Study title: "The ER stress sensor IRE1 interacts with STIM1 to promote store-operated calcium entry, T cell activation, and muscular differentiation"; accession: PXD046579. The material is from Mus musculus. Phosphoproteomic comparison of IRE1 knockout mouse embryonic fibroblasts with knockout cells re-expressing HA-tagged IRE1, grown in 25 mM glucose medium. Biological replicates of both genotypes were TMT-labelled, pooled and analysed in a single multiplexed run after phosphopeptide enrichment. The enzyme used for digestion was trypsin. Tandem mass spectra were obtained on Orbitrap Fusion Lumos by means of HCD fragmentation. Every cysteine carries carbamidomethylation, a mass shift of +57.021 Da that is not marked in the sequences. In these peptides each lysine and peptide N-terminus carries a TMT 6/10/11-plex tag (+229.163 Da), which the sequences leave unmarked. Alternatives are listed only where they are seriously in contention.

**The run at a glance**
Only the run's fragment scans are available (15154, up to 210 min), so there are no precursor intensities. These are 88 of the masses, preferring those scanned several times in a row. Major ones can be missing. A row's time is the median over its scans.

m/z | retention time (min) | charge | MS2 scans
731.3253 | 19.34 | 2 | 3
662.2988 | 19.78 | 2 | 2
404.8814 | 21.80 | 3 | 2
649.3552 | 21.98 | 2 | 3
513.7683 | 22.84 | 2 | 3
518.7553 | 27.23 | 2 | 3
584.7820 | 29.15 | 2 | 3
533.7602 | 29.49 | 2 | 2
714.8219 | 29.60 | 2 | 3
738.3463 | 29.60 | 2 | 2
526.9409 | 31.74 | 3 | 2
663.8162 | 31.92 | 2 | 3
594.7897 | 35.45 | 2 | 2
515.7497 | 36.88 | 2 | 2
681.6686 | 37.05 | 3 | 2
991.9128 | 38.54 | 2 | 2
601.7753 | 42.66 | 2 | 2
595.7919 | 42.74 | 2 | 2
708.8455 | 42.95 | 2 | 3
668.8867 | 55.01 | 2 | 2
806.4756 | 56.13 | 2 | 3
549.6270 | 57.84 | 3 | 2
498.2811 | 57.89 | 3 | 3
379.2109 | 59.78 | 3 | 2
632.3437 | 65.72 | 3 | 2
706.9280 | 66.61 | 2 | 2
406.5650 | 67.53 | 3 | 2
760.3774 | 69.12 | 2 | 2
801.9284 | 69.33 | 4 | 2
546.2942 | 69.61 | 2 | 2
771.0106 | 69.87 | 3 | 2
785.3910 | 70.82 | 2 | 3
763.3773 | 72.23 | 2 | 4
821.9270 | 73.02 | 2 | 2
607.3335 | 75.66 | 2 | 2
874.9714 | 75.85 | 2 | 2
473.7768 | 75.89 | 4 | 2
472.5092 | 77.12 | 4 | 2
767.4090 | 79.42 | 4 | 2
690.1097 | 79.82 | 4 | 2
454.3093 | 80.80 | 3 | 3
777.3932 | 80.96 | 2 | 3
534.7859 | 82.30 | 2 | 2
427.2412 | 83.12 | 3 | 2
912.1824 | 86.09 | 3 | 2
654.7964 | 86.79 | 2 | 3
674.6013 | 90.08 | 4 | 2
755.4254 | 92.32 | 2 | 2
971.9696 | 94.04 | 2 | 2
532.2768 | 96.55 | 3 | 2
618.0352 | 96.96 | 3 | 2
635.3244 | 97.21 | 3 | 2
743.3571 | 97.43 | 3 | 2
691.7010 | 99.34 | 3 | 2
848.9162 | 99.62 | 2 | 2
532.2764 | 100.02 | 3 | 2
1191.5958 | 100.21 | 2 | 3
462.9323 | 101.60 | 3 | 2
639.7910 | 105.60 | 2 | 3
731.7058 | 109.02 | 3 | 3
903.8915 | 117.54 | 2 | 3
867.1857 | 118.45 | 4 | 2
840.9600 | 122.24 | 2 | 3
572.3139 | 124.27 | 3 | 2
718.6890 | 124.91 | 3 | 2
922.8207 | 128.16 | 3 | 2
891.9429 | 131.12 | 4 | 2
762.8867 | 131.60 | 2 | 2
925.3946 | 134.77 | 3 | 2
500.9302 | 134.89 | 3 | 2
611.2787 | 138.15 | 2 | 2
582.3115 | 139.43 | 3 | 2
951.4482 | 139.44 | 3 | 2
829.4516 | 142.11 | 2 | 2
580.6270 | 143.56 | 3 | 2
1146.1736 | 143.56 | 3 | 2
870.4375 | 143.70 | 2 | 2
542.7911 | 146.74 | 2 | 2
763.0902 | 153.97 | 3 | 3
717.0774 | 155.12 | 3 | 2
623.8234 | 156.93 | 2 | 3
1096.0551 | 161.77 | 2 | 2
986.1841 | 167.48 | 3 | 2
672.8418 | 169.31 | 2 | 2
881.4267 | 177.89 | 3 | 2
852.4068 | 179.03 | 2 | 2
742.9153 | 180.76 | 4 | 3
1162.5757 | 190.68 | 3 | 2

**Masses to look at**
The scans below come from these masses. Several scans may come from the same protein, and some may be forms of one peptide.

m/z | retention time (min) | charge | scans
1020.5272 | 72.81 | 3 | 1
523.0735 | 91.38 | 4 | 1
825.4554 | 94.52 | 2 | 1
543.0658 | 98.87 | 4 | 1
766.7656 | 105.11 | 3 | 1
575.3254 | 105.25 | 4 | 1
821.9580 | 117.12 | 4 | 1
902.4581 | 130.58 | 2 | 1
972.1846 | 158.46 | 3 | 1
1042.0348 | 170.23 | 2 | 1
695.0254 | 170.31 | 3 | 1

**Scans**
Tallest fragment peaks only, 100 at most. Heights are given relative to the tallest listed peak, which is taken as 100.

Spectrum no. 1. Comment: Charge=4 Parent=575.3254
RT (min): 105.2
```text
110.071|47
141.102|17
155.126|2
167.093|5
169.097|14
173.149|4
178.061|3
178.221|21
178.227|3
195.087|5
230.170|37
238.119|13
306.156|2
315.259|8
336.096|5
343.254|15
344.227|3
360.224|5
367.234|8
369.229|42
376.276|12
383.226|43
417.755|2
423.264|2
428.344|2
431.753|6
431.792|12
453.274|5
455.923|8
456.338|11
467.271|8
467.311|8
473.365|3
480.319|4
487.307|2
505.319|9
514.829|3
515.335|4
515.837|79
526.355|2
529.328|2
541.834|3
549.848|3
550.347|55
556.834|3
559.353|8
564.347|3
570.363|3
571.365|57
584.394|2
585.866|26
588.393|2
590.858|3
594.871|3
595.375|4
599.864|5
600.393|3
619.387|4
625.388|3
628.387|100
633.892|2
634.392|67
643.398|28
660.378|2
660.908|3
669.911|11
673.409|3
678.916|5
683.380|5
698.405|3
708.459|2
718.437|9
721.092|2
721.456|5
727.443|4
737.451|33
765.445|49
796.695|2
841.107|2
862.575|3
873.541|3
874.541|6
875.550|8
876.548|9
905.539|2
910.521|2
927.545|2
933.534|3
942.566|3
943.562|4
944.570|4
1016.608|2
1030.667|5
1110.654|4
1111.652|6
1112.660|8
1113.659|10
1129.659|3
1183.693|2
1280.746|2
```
First choice: LLDGHPAPAS[Phospho]PAKEK
Reliability: 0.99
Source protein: Transmembrane protein 176B (Tmem176b, Q9R1Q6)
Matched peaks: immonium H at 110.071, internal PA-CO at 141.102, internal GH-CO at 167.093, internal PA at 169.097, internal GH at 195.087, whole tag at 230.170, internal HPA at 306.156, a1 at 315.259, internal PAS[Phospho] at 336.096, b1 at 343.254, y5+++ at 344.227, y1 at 376.276, b5++ at 383.226, a2 at 428.344, b6++ at 431.753, y3++ at 431.792, y8+++ at 455.923, b2 at 456.338, b7++ at 467.271, y4++ at 467.311, y2-H2O at 487.307, y2 at 505.319, y5++ at 515.837, internal PAK at 526.355, y6-H3PO4++ at 550.347, b3 at 571.365, y7-H3PO4++ at 585.866, a4 at 600.393, b4 at 628.387, y8-H3PO4++ at 634.392, y9-H3PO4++ at 669.911, y8++ at 683.380, y10-H3PO4++ at 718.437, a5 at 737.451, b5 at 765.445, y3 at 862.575, a7 at 905.539, b7 at 933.534, y5 at 1030.667

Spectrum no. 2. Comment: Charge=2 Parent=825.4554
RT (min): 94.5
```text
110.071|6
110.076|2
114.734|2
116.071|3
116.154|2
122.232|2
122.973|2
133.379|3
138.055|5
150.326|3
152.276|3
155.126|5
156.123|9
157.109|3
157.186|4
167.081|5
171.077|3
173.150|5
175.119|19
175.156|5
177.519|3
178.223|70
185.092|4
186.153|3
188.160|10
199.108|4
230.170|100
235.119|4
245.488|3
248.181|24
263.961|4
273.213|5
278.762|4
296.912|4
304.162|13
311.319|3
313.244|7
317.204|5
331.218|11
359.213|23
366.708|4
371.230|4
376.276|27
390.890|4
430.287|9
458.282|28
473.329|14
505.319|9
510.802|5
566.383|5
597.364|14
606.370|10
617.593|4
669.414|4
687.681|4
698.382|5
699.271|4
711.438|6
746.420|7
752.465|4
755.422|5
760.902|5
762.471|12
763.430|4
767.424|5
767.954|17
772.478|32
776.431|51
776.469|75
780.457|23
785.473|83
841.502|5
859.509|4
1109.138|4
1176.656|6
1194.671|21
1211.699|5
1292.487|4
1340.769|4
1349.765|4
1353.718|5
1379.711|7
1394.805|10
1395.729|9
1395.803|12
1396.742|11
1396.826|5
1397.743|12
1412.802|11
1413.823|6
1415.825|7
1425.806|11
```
First choice: EVPRS[Phospho]PGIEK
Reliability: 0.99
Source protein: Protein PRRC2B (Prrc2b, Q7TPM1)
Matched peaks: whole tag at 230.170, a1 at 331.218, b1 at 359.213, y1 at 376.276, a2 at 430.287, b2 at 458.282, y2 at 505.319, y9-H3PO4++ at 597.364, b4 at 711.438, y5 at 772.478, precursor-H3PO4++ at 776.469, b5-H3PO4 at 780.457, y6-H3PO4 at 841.502, b9-H3PO4 at 1176.656

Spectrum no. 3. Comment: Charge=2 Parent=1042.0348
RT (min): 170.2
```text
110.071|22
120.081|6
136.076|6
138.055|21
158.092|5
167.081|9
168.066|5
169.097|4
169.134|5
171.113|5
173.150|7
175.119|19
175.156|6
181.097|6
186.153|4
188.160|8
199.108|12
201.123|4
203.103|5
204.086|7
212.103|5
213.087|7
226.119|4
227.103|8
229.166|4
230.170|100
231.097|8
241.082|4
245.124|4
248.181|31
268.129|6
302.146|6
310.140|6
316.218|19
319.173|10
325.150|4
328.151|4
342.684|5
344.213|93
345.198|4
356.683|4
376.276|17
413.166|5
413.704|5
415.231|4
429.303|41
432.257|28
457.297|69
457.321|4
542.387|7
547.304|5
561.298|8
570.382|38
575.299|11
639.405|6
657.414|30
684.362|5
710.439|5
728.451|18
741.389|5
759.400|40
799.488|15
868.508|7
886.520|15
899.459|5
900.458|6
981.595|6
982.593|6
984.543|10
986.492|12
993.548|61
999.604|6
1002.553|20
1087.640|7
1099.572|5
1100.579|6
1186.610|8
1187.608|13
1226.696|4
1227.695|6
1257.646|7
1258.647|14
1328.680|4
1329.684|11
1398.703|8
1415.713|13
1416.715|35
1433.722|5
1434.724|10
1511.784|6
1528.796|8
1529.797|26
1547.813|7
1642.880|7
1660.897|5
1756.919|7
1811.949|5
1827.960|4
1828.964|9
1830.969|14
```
First choice: NIISAASLSAS[Phospho]PTELGSR
Reliability: 0.95
Source protein: Protein PRRC2B (Prrc2b, Q7TPM1)
Matched peaks: y1-NH3 at 158.092, internal LG at 171.113, y1 at 175.119, internal PT-H2O at 181.097, internal PT at 199.108, internal IS at 201.123, internal TE-CO at 203.103, internal TE-H2O at 213.087, whole tag at 230.170, internal TE at 231.097, y2-NH3 at 245.124, y3-NH3 at 302.146, internal PTE-H2O at 310.140, a1 at 316.218, y3 at 319.173, internal PTE at 328.151, b1 at 344.213, y4-NH3 at 415.231, a2 at 429.303, y4 at 432.257, b2 at 457.297, a3 at 542.387, y5 at 561.298, b3 at 570.382, b4-H2O at 639.405, b4 at 657.414, b5-H2O at 710.439, b5 at 728.451, y7-H2O at 741.389, y7 at 759.400, b6 at 799.488, b7-H2O at 868.508, b7 at 886.520, y9-H3PO4 at 899.459, b8-H2O at 981.595, b8-H2O iso1 at 982.593, y10-H3PO4 at 986.492, b8 at 999.604, y11-H3PO4 at 1099.572, y11-H3PO4 iso1 at 1100.579, y12-H3PO4 at 1186.610, b11-H3PO4 at 1226.696, y13-H3PO4 at 1257.646, y14-H3PO4 at 1328.680, y15-H3PO4 at 1415.713, y16-H3PO4 at 1528.796

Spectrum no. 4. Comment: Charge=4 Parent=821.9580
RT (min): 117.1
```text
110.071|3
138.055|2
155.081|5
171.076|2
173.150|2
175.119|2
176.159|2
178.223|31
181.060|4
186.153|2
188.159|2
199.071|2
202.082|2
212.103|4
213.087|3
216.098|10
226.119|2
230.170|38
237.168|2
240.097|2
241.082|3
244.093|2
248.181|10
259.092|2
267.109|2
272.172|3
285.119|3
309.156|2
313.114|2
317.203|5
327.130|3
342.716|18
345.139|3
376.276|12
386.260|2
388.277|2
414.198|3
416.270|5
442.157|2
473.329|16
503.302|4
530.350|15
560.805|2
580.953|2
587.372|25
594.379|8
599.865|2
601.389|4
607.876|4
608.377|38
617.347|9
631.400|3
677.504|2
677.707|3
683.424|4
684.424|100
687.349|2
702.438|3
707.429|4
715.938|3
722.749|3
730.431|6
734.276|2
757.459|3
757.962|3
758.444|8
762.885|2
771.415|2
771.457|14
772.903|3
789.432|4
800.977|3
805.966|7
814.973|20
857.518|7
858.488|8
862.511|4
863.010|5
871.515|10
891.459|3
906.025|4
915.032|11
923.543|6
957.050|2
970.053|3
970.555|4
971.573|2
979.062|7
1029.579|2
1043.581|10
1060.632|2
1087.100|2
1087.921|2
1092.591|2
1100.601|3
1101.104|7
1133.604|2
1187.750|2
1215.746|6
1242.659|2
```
First choice: SVSNLQKPTQSISQENTNSVPGGPK
Reliability: 0.99
Source protein: Protein PRRC2B (Prrc2b, Q7TPM1)
Matched peaks: internal PG at 155.081, internal SN at 202.082, internal PGG at 212.103, internal QS at 216.098, whole tag at 230.170, y2++ at 237.168, internal EN at 244.093, internal PGGP at 309.156, b1 at 317.203, internal SQE-H2O at 327.130, y5++ at 342.716, internal SQE at 345.139, y1 at 376.276, a2 at 388.277, internal PTQS at 414.198, b2 at 416.270, y2 at 473.329, b3 at 503.302, y3 at 530.350, y4 at 587.372, b7-NH3++ at 599.865, b7++ at 608.377, b4 at 617.347, y5 at 684.424, a5 at 702.438, b9++ at 707.429, b5 at 730.431, b10++ at 771.457, b11-H2O++ at 805.966, b11++ at 814.973, b6 at 858.488, b12-H2O++ at 862.511, b12-H2O++ iso1 at 863.010, b12++ at 871.515, b13-H2O++ at 906.025, b13++ at 915.032, b14-H2O++ at 970.053, b14-NH3++ at 970.555, b14++ at 979.062, b15++ at 1043.581, b16++ at 1100.601, b16++ iso1 at 1101.104, a7 at 1187.750, b7 at 1215.746, b19-H2O++ at 1242.659

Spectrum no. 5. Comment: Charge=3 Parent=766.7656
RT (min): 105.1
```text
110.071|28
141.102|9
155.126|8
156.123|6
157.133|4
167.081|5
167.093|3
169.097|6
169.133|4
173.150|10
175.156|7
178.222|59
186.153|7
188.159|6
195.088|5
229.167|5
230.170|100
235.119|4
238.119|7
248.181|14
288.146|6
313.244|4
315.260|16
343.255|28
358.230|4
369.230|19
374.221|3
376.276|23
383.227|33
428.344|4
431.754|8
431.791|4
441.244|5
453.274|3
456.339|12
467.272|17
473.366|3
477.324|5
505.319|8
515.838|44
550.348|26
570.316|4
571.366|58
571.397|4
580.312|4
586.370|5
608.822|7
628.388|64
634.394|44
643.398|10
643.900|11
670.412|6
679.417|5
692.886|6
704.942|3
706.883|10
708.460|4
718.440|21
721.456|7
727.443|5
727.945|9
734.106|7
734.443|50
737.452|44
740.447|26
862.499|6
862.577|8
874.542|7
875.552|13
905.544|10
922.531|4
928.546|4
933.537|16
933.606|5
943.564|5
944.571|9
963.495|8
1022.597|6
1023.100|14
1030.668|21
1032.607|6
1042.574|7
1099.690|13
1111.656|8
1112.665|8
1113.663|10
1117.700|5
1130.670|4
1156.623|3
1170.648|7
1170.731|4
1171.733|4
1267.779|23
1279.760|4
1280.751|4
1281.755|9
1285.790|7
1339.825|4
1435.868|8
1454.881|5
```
The same neutral mass as scan 1, at another charge and at about the same time. Shared peaks include that scan's b7, b7++, y1, y2, y3, y3++, y5 and y5++.
First choice: LLDGHPAPAS[Phospho]PAKEK
Reliability: 0.99
Source protein: Transmembrane protein 176B (Tmem176b, Q9R1Q6)
Matched peaks: immonium H at 110.071, internal PA-CO at 141.102, internal GH-CO at 167.093, internal PA at 169.097, internal GH at 195.088, whole tag at 230.170, internal HP at 235.119, a1 at 315.260, b1 at 343.255, b5-H2O++ at 374.221, y1 at 376.276, b5++ at 383.227, a2 at 428.344, b6++ at 431.754, y3++ at 431.791, b2 at 456.339, b7++ at 467.272, y2 at 505.319, y5++ at 515.838, y6-H3PO4++ at 550.348, b3 at 571.366, b4 at 628.388, y8-H3PO4++ at 634.394, y10-H3PO4++ at 718.440, precursor-H3PO4+++ at 734.106, b6 at 862.499, y3 at 862.577, a7 at 905.544, b7 at 933.537, y4 at 933.606, y5 at 1030.668, y6-H3PO4 at 1099.690, b10-H3PO4 at 1170.648, y7-H3PO4 at 1170.731, y7-H3PO4 iso1 at 1171.733, y8-H3PO4 at 1267.779, y10-H3PO4 at 1435.868

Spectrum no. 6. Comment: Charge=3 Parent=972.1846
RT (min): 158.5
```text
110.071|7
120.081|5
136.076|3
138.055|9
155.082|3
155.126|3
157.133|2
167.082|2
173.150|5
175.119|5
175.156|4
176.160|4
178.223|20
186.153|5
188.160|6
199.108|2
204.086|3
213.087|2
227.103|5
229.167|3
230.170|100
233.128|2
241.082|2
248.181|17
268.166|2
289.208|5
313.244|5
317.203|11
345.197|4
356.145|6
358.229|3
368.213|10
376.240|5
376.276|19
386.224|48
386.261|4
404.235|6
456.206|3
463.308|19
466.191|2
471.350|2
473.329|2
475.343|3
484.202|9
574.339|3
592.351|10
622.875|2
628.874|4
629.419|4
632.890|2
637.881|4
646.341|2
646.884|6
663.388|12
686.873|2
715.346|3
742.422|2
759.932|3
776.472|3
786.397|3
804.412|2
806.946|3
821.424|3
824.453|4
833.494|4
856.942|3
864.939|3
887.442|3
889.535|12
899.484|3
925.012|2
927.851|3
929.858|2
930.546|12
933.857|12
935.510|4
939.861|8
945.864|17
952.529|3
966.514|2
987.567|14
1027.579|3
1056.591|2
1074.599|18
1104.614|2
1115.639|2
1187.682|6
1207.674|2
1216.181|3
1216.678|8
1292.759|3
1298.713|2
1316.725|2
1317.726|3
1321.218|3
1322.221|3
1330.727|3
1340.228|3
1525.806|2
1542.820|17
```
First choice: SS[Phospho]PYGTLKPEEISGPGLAESK
Reliability: 0.95
Source protein: Protein PRRC2B (Prrc2b, Q7TPM1)
Matched peaks: immonium Y at 136.076, whole tag at 230.170, internal PGL at 268.166, a1 at 289.208, b1 at 317.203, internal PEE at 356.145, y1 at 376.276, b2-H3PO4 at 386.224, a2 at 456.206, y2 at 463.308, b2-H2O at 466.191, b2 at 484.202, y3-H2O at 574.339, y3 at 592.351, internal GTLK at 629.419, b8-H3PO4++ at 637.881, b4-H3PO4 at 646.341, y4 at 663.388, b8++ at 686.873, y5 at 776.472, b6-H3PO4 at 804.412, y6 at 833.494, internal PYGTLK at 889.535, y7 at 930.546, precursor-NH3+++ at 966.514, y8 at 987.567, y9-H2O at 1056.591, y9 at 1074.599, y10 at 1187.682, y19-NH3++ at 1207.674, y19++ at 1216.181, y19++ iso1 at 1216.678, y11-H2O at 1298.713, y11 at 1316.725, y11 iso1 at 1317.726, y13-NH3 at 1525.806, y13 at 1542.820

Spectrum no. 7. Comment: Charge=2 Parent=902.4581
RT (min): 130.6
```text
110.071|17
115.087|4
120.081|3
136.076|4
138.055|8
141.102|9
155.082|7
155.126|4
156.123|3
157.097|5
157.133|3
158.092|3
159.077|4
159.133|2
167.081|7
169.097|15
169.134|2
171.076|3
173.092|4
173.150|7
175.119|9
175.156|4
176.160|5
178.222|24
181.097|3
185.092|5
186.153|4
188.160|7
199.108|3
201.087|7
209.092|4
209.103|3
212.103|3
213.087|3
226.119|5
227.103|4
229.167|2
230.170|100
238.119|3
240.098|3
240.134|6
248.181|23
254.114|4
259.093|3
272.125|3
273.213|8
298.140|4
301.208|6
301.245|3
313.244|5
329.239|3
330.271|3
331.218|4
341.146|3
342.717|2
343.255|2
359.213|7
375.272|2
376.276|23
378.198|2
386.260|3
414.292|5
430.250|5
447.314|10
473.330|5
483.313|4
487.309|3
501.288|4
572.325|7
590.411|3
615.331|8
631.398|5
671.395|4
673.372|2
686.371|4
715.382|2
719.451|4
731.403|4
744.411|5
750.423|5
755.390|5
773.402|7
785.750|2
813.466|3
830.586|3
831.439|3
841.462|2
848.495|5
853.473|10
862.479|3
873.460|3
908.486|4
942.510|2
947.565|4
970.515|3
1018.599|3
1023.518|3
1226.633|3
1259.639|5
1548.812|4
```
First choice: ALS[Phospho]LSSADSTDAK
Reliability: 0.65
Other candidates: ALSLS[Phospho]SADSTDAK, probability 0.20
Source protein: Protein PRRC2B (Prrc2b, Q7TPM1)
Matched peaks for the leading candidate: whole tag at 230.170, a1 at 273.213, b1 at 301.208, y1 at 376.276, b2 at 414.292, y2 at 447.314, b3-H3PO4 at 483.313, y5 at 750.423, precursor-H3PO4++ at 853.473, y8 at 1023.518, b11-H3PO4 at 1259.639

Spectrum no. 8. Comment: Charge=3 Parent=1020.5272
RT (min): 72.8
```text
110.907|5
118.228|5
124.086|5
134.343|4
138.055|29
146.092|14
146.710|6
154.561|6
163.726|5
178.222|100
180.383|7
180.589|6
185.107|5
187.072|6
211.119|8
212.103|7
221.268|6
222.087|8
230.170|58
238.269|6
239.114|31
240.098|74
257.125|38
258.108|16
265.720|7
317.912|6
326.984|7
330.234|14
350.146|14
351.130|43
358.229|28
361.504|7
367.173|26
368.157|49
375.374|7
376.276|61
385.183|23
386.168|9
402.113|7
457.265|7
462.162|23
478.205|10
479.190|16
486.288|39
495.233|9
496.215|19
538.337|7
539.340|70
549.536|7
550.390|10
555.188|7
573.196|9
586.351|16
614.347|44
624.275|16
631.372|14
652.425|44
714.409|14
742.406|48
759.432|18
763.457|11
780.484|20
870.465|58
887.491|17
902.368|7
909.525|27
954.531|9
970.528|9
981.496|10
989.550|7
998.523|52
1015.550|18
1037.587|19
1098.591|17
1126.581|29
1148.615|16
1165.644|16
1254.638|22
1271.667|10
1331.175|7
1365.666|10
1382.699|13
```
First choice: QQQQQQQQQQQQQQQEQLYK
Reliability: 0.99
Source protein: Protein PRRC2B (Prrc2b, Q7TPM1)
Matched peaks: whole tag at 230.170, internal QE-H2O at 240.098, internal QQ at 257.125, internal QE at 258.108, a1 at 330.234, b1 at 358.229, internal QQE-H2O at 368.157, y1 at 376.276, internal QQQ at 385.183, internal QQE at 386.168, b2 at 486.288, y2 at 539.340, a3 at 586.351, b3 at 614.347, y3 at 652.425, a4 at 714.409, b4 at 742.406, y4-NH3 at 763.457, y4 at 780.484, b5 at 870.465, y5 at 909.525, a6 at 970.528, b6-NH3 at 981.496, b6 at 998.523, y6 at 1037.587, a7 at 1098.591, b7 at 1126.581, y7-NH3 at 1148.615, y7 at 1165.644, b8 at 1254.638, b9-NH3 at 1365.666, b9 at 1382.699

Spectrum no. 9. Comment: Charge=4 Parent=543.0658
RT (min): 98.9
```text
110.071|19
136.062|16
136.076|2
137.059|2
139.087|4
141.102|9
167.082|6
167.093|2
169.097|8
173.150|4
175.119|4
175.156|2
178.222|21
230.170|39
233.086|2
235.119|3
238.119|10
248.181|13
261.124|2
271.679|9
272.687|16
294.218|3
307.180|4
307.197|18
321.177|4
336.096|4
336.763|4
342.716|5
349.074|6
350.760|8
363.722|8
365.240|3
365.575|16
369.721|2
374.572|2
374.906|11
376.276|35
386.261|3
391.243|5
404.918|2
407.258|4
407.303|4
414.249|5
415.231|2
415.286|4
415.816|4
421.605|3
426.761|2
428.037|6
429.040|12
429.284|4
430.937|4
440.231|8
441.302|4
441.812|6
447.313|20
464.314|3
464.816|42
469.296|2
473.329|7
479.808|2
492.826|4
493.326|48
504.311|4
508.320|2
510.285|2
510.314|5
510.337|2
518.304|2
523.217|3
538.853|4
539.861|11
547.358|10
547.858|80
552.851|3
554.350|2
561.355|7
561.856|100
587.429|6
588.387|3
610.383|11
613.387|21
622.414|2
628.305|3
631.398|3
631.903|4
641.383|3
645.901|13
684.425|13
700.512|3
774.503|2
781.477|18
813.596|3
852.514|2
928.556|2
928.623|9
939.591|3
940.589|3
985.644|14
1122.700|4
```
First choice: KLLDGHPAPAS[Phospho]PAK
Reliability: 0.99
Source protein: Transmembrane protein 176B (Tmem176b, Q9R1Q6)
Matched peaks: immonium H at 110.071, internal PA-CO at 141.102, internal PA at 169.097, whole tag at 230.170, internal HP at 235.119, y3++ at 272.687, b1++ at 294.218, y4-H3PO4++ at 307.197, internal PAS[Phospho] at 336.096, y5-H3PO4++ at 342.716, b2++ at 350.760, b6+++ at 374.906, y1 at 376.276, y6-H3PO4++ at 391.243, b7+++ at 407.258, b3++ at 407.303, y7-H3PO4++ at 426.761, b8+++ at 430.937, y6++ at 440.231, y2 at 447.313, b4++ at 464.816, b5++ at 493.326, b6-H2O++ at 552.851, b6++ at 561.856, b1 at 587.429, b7++ at 610.383, y4-H3PO4 at 613.387, b8++ at 645.901, y5-H3PO4 at 684.425, b2 at 700.512, y6-H3PO4 at 781.477, b3 at 813.596, y7-H3PO4 at 852.514, b4 at 928.623, b5 at 985.644, b6 at 1122.700

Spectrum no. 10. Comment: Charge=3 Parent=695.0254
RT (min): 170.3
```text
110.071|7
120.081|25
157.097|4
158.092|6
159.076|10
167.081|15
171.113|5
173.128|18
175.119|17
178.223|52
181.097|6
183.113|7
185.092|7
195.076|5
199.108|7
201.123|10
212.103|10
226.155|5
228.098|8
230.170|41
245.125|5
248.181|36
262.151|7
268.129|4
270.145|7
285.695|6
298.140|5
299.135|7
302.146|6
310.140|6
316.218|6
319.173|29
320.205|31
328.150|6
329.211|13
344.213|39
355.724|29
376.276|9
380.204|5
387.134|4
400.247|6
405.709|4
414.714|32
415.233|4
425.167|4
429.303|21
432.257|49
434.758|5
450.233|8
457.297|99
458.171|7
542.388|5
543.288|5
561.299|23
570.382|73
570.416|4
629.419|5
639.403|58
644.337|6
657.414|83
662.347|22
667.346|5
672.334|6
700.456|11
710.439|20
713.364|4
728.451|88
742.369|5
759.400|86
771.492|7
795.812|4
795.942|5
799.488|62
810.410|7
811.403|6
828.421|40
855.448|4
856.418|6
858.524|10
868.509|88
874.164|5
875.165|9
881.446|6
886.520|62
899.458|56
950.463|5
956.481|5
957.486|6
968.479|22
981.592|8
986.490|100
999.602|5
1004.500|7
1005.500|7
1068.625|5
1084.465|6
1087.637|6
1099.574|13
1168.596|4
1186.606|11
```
The same neutral mass as scan 3, at another charge and at about the same time. The peaks in common include scan 3's b6, b7, b8, y1, y3, y4, y5 and y7.
First choice: NIISAASLSAS[Phospho]PTELGSR
Reliability: 0.99
Source protein: Protein PRRC2B (Prrc2b, Q7TPM1)
Matched peaks: y1-NH3 at 158.092, internal SA at 159.076, internal LG at 171.113, internal IS-CO at 173.128, y1 at 175.119, internal PT-H2O at 181.097, internal IS-H2O at 183.113, internal PT at 199.108, internal IS at 201.123, whole tag at 230.170, y2-NH3 at 245.125, y2 at 262.151, y3-NH3 at 302.146, internal PTE-H2O at 310.140, a1 at 316.218, y3 at 319.173, internal PTE at 328.150, b1 at 344.213, y7++ at 380.204, y8-H3PO4++ at 414.714, y4-NH3 at 415.233, a2 at 429.303, y4 at 432.257, y9-H3PO4++ at 450.233, b2 at 457.297, a3 at 542.388, y5-H2O at 543.288, y5 at 561.299, b3 at 570.382, a4 at 629.419, b4-H2O at 639.403, y6-H2O at 644.337, b4 at 657.414, y6 at 662.347, a5 at 700.456, b5-H2O at 710.439, b5 at 728.451, y7-NH3 at 742.369, y7 at 759.400, a6 at 771.492, b6 at 799.488, y8-H3PO4 at 828.421, a7 at 858.524, b7-H2O at 868.509, b7 at 886.520, y9-H3PO4 at 899.458, b8-H2O at 981.592, y10-H3PO4 at 986.490, b8 at 999.602, b9-H2O at 1068.625, y10 at 1084.465, y11-H3PO4 at 1099.574, y12-H3PO4 at 1186.606

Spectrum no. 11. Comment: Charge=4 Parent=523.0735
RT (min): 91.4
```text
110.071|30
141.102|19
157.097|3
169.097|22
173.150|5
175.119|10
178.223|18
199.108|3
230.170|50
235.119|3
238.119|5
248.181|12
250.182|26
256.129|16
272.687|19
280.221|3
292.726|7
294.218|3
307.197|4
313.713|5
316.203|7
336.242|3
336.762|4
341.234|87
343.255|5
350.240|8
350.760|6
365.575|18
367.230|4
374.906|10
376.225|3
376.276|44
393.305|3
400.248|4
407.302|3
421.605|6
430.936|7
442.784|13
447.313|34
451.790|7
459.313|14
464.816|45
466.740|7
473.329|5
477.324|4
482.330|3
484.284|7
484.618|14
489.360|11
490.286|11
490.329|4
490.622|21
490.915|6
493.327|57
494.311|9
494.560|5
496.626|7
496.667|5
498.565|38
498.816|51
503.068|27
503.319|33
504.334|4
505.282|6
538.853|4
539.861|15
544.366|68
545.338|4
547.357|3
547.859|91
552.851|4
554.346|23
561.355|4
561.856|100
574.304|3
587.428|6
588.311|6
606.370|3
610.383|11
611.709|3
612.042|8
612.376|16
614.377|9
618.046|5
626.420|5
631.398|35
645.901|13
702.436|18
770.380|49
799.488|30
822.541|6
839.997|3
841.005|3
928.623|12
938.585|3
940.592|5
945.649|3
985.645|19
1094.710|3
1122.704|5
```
Against scan 9, the neutral mass is about 79.97 Da lighter. Shared peaks include that scan's b6++, b6+++, b7++, b8++, b8+++, y1, y2 and y3++. Moved by the same mass, divided by the ion's charge: that scan's y6++ to 400.248.
First choice: KLLDGHPAPASPAK
Reliability: 0.99
Source protein: Transmembrane protein 176B (Tmem176b, Q9R1Q6)
Matched peaks: immonium H at 110.071, whole tag at 230.170, internal PAS-H2O at 238.119, internal PAS at 256.129, y3++ at 272.687, b1++ at 294.218, y4-H2O++ at 307.197, y4++ at 316.203, b2++ at 350.760, b6+++ at 374.906, y1 at 376.276, y6++ at 400.248, b3++ at 407.302, b8+++ at 430.936, y2 at 447.313, b4++ at 464.816, b5++ at 493.327, y3 at 544.366, b6-H2O++ at 552.851, b6++ at 561.856, b1 at 587.428, b7++ at 610.383, y4-NH3 at 614.377, y4 at 631.398, b8++ at 645.901, y5 at 702.436, y6 at 799.488, b4 at 928.623, b5 at 985.645, a6 at 1094.710, b6 at 1122.704

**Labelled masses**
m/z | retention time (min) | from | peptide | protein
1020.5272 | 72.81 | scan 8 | QQQQQQQQQQQQQQQEQLYK | Prrc2b
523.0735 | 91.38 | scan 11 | KLLDGHPAPASPAK | Tmem176b
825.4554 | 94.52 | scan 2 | EVPRS[Phospho]PGIEK | Prrc2b
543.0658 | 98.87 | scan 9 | KLLDGHPAPAS[Phospho]PAK | Tmem176b
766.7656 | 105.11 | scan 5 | LLDGHPAPAS[Phospho]PAKEK | Tmem176b
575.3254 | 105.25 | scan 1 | LLDGHPAPAS[Phospho]PAKEK | Tmem176b
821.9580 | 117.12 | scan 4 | SVSNLQKPTQSISQENTNSVPGGPK | Prrc2b
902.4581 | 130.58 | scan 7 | ALS[Phospho]LSSADSTDAK (site uncertain) | Prrc2b
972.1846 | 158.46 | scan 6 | SS[Phospho]PYGTLKPEEISGPGLAESK | Prrc2b
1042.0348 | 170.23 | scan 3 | NIISAASLSAS[Phospho]PTELGSR | Prrc2b
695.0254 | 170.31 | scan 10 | NIISAASLSAS[Phospho]PTELGSR | Prrc2b

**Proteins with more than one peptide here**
- Scans 1, 5, 9 and 11: 2 peptides of Transmembrane protein 176B (Tmem176b, Q9R1Q6). These scans cover residues 243-258 of its 263 residues.
- Scans 2, 3, 4, 6, 7, 8 and 10: 6 peptides of Protein PRRC2B (Prrc2b, Q7TPM1). These scans cover residues 118-142, 216-233, 413-425, 551-560, 640-659 and 1006-1026 of its 1486 residues.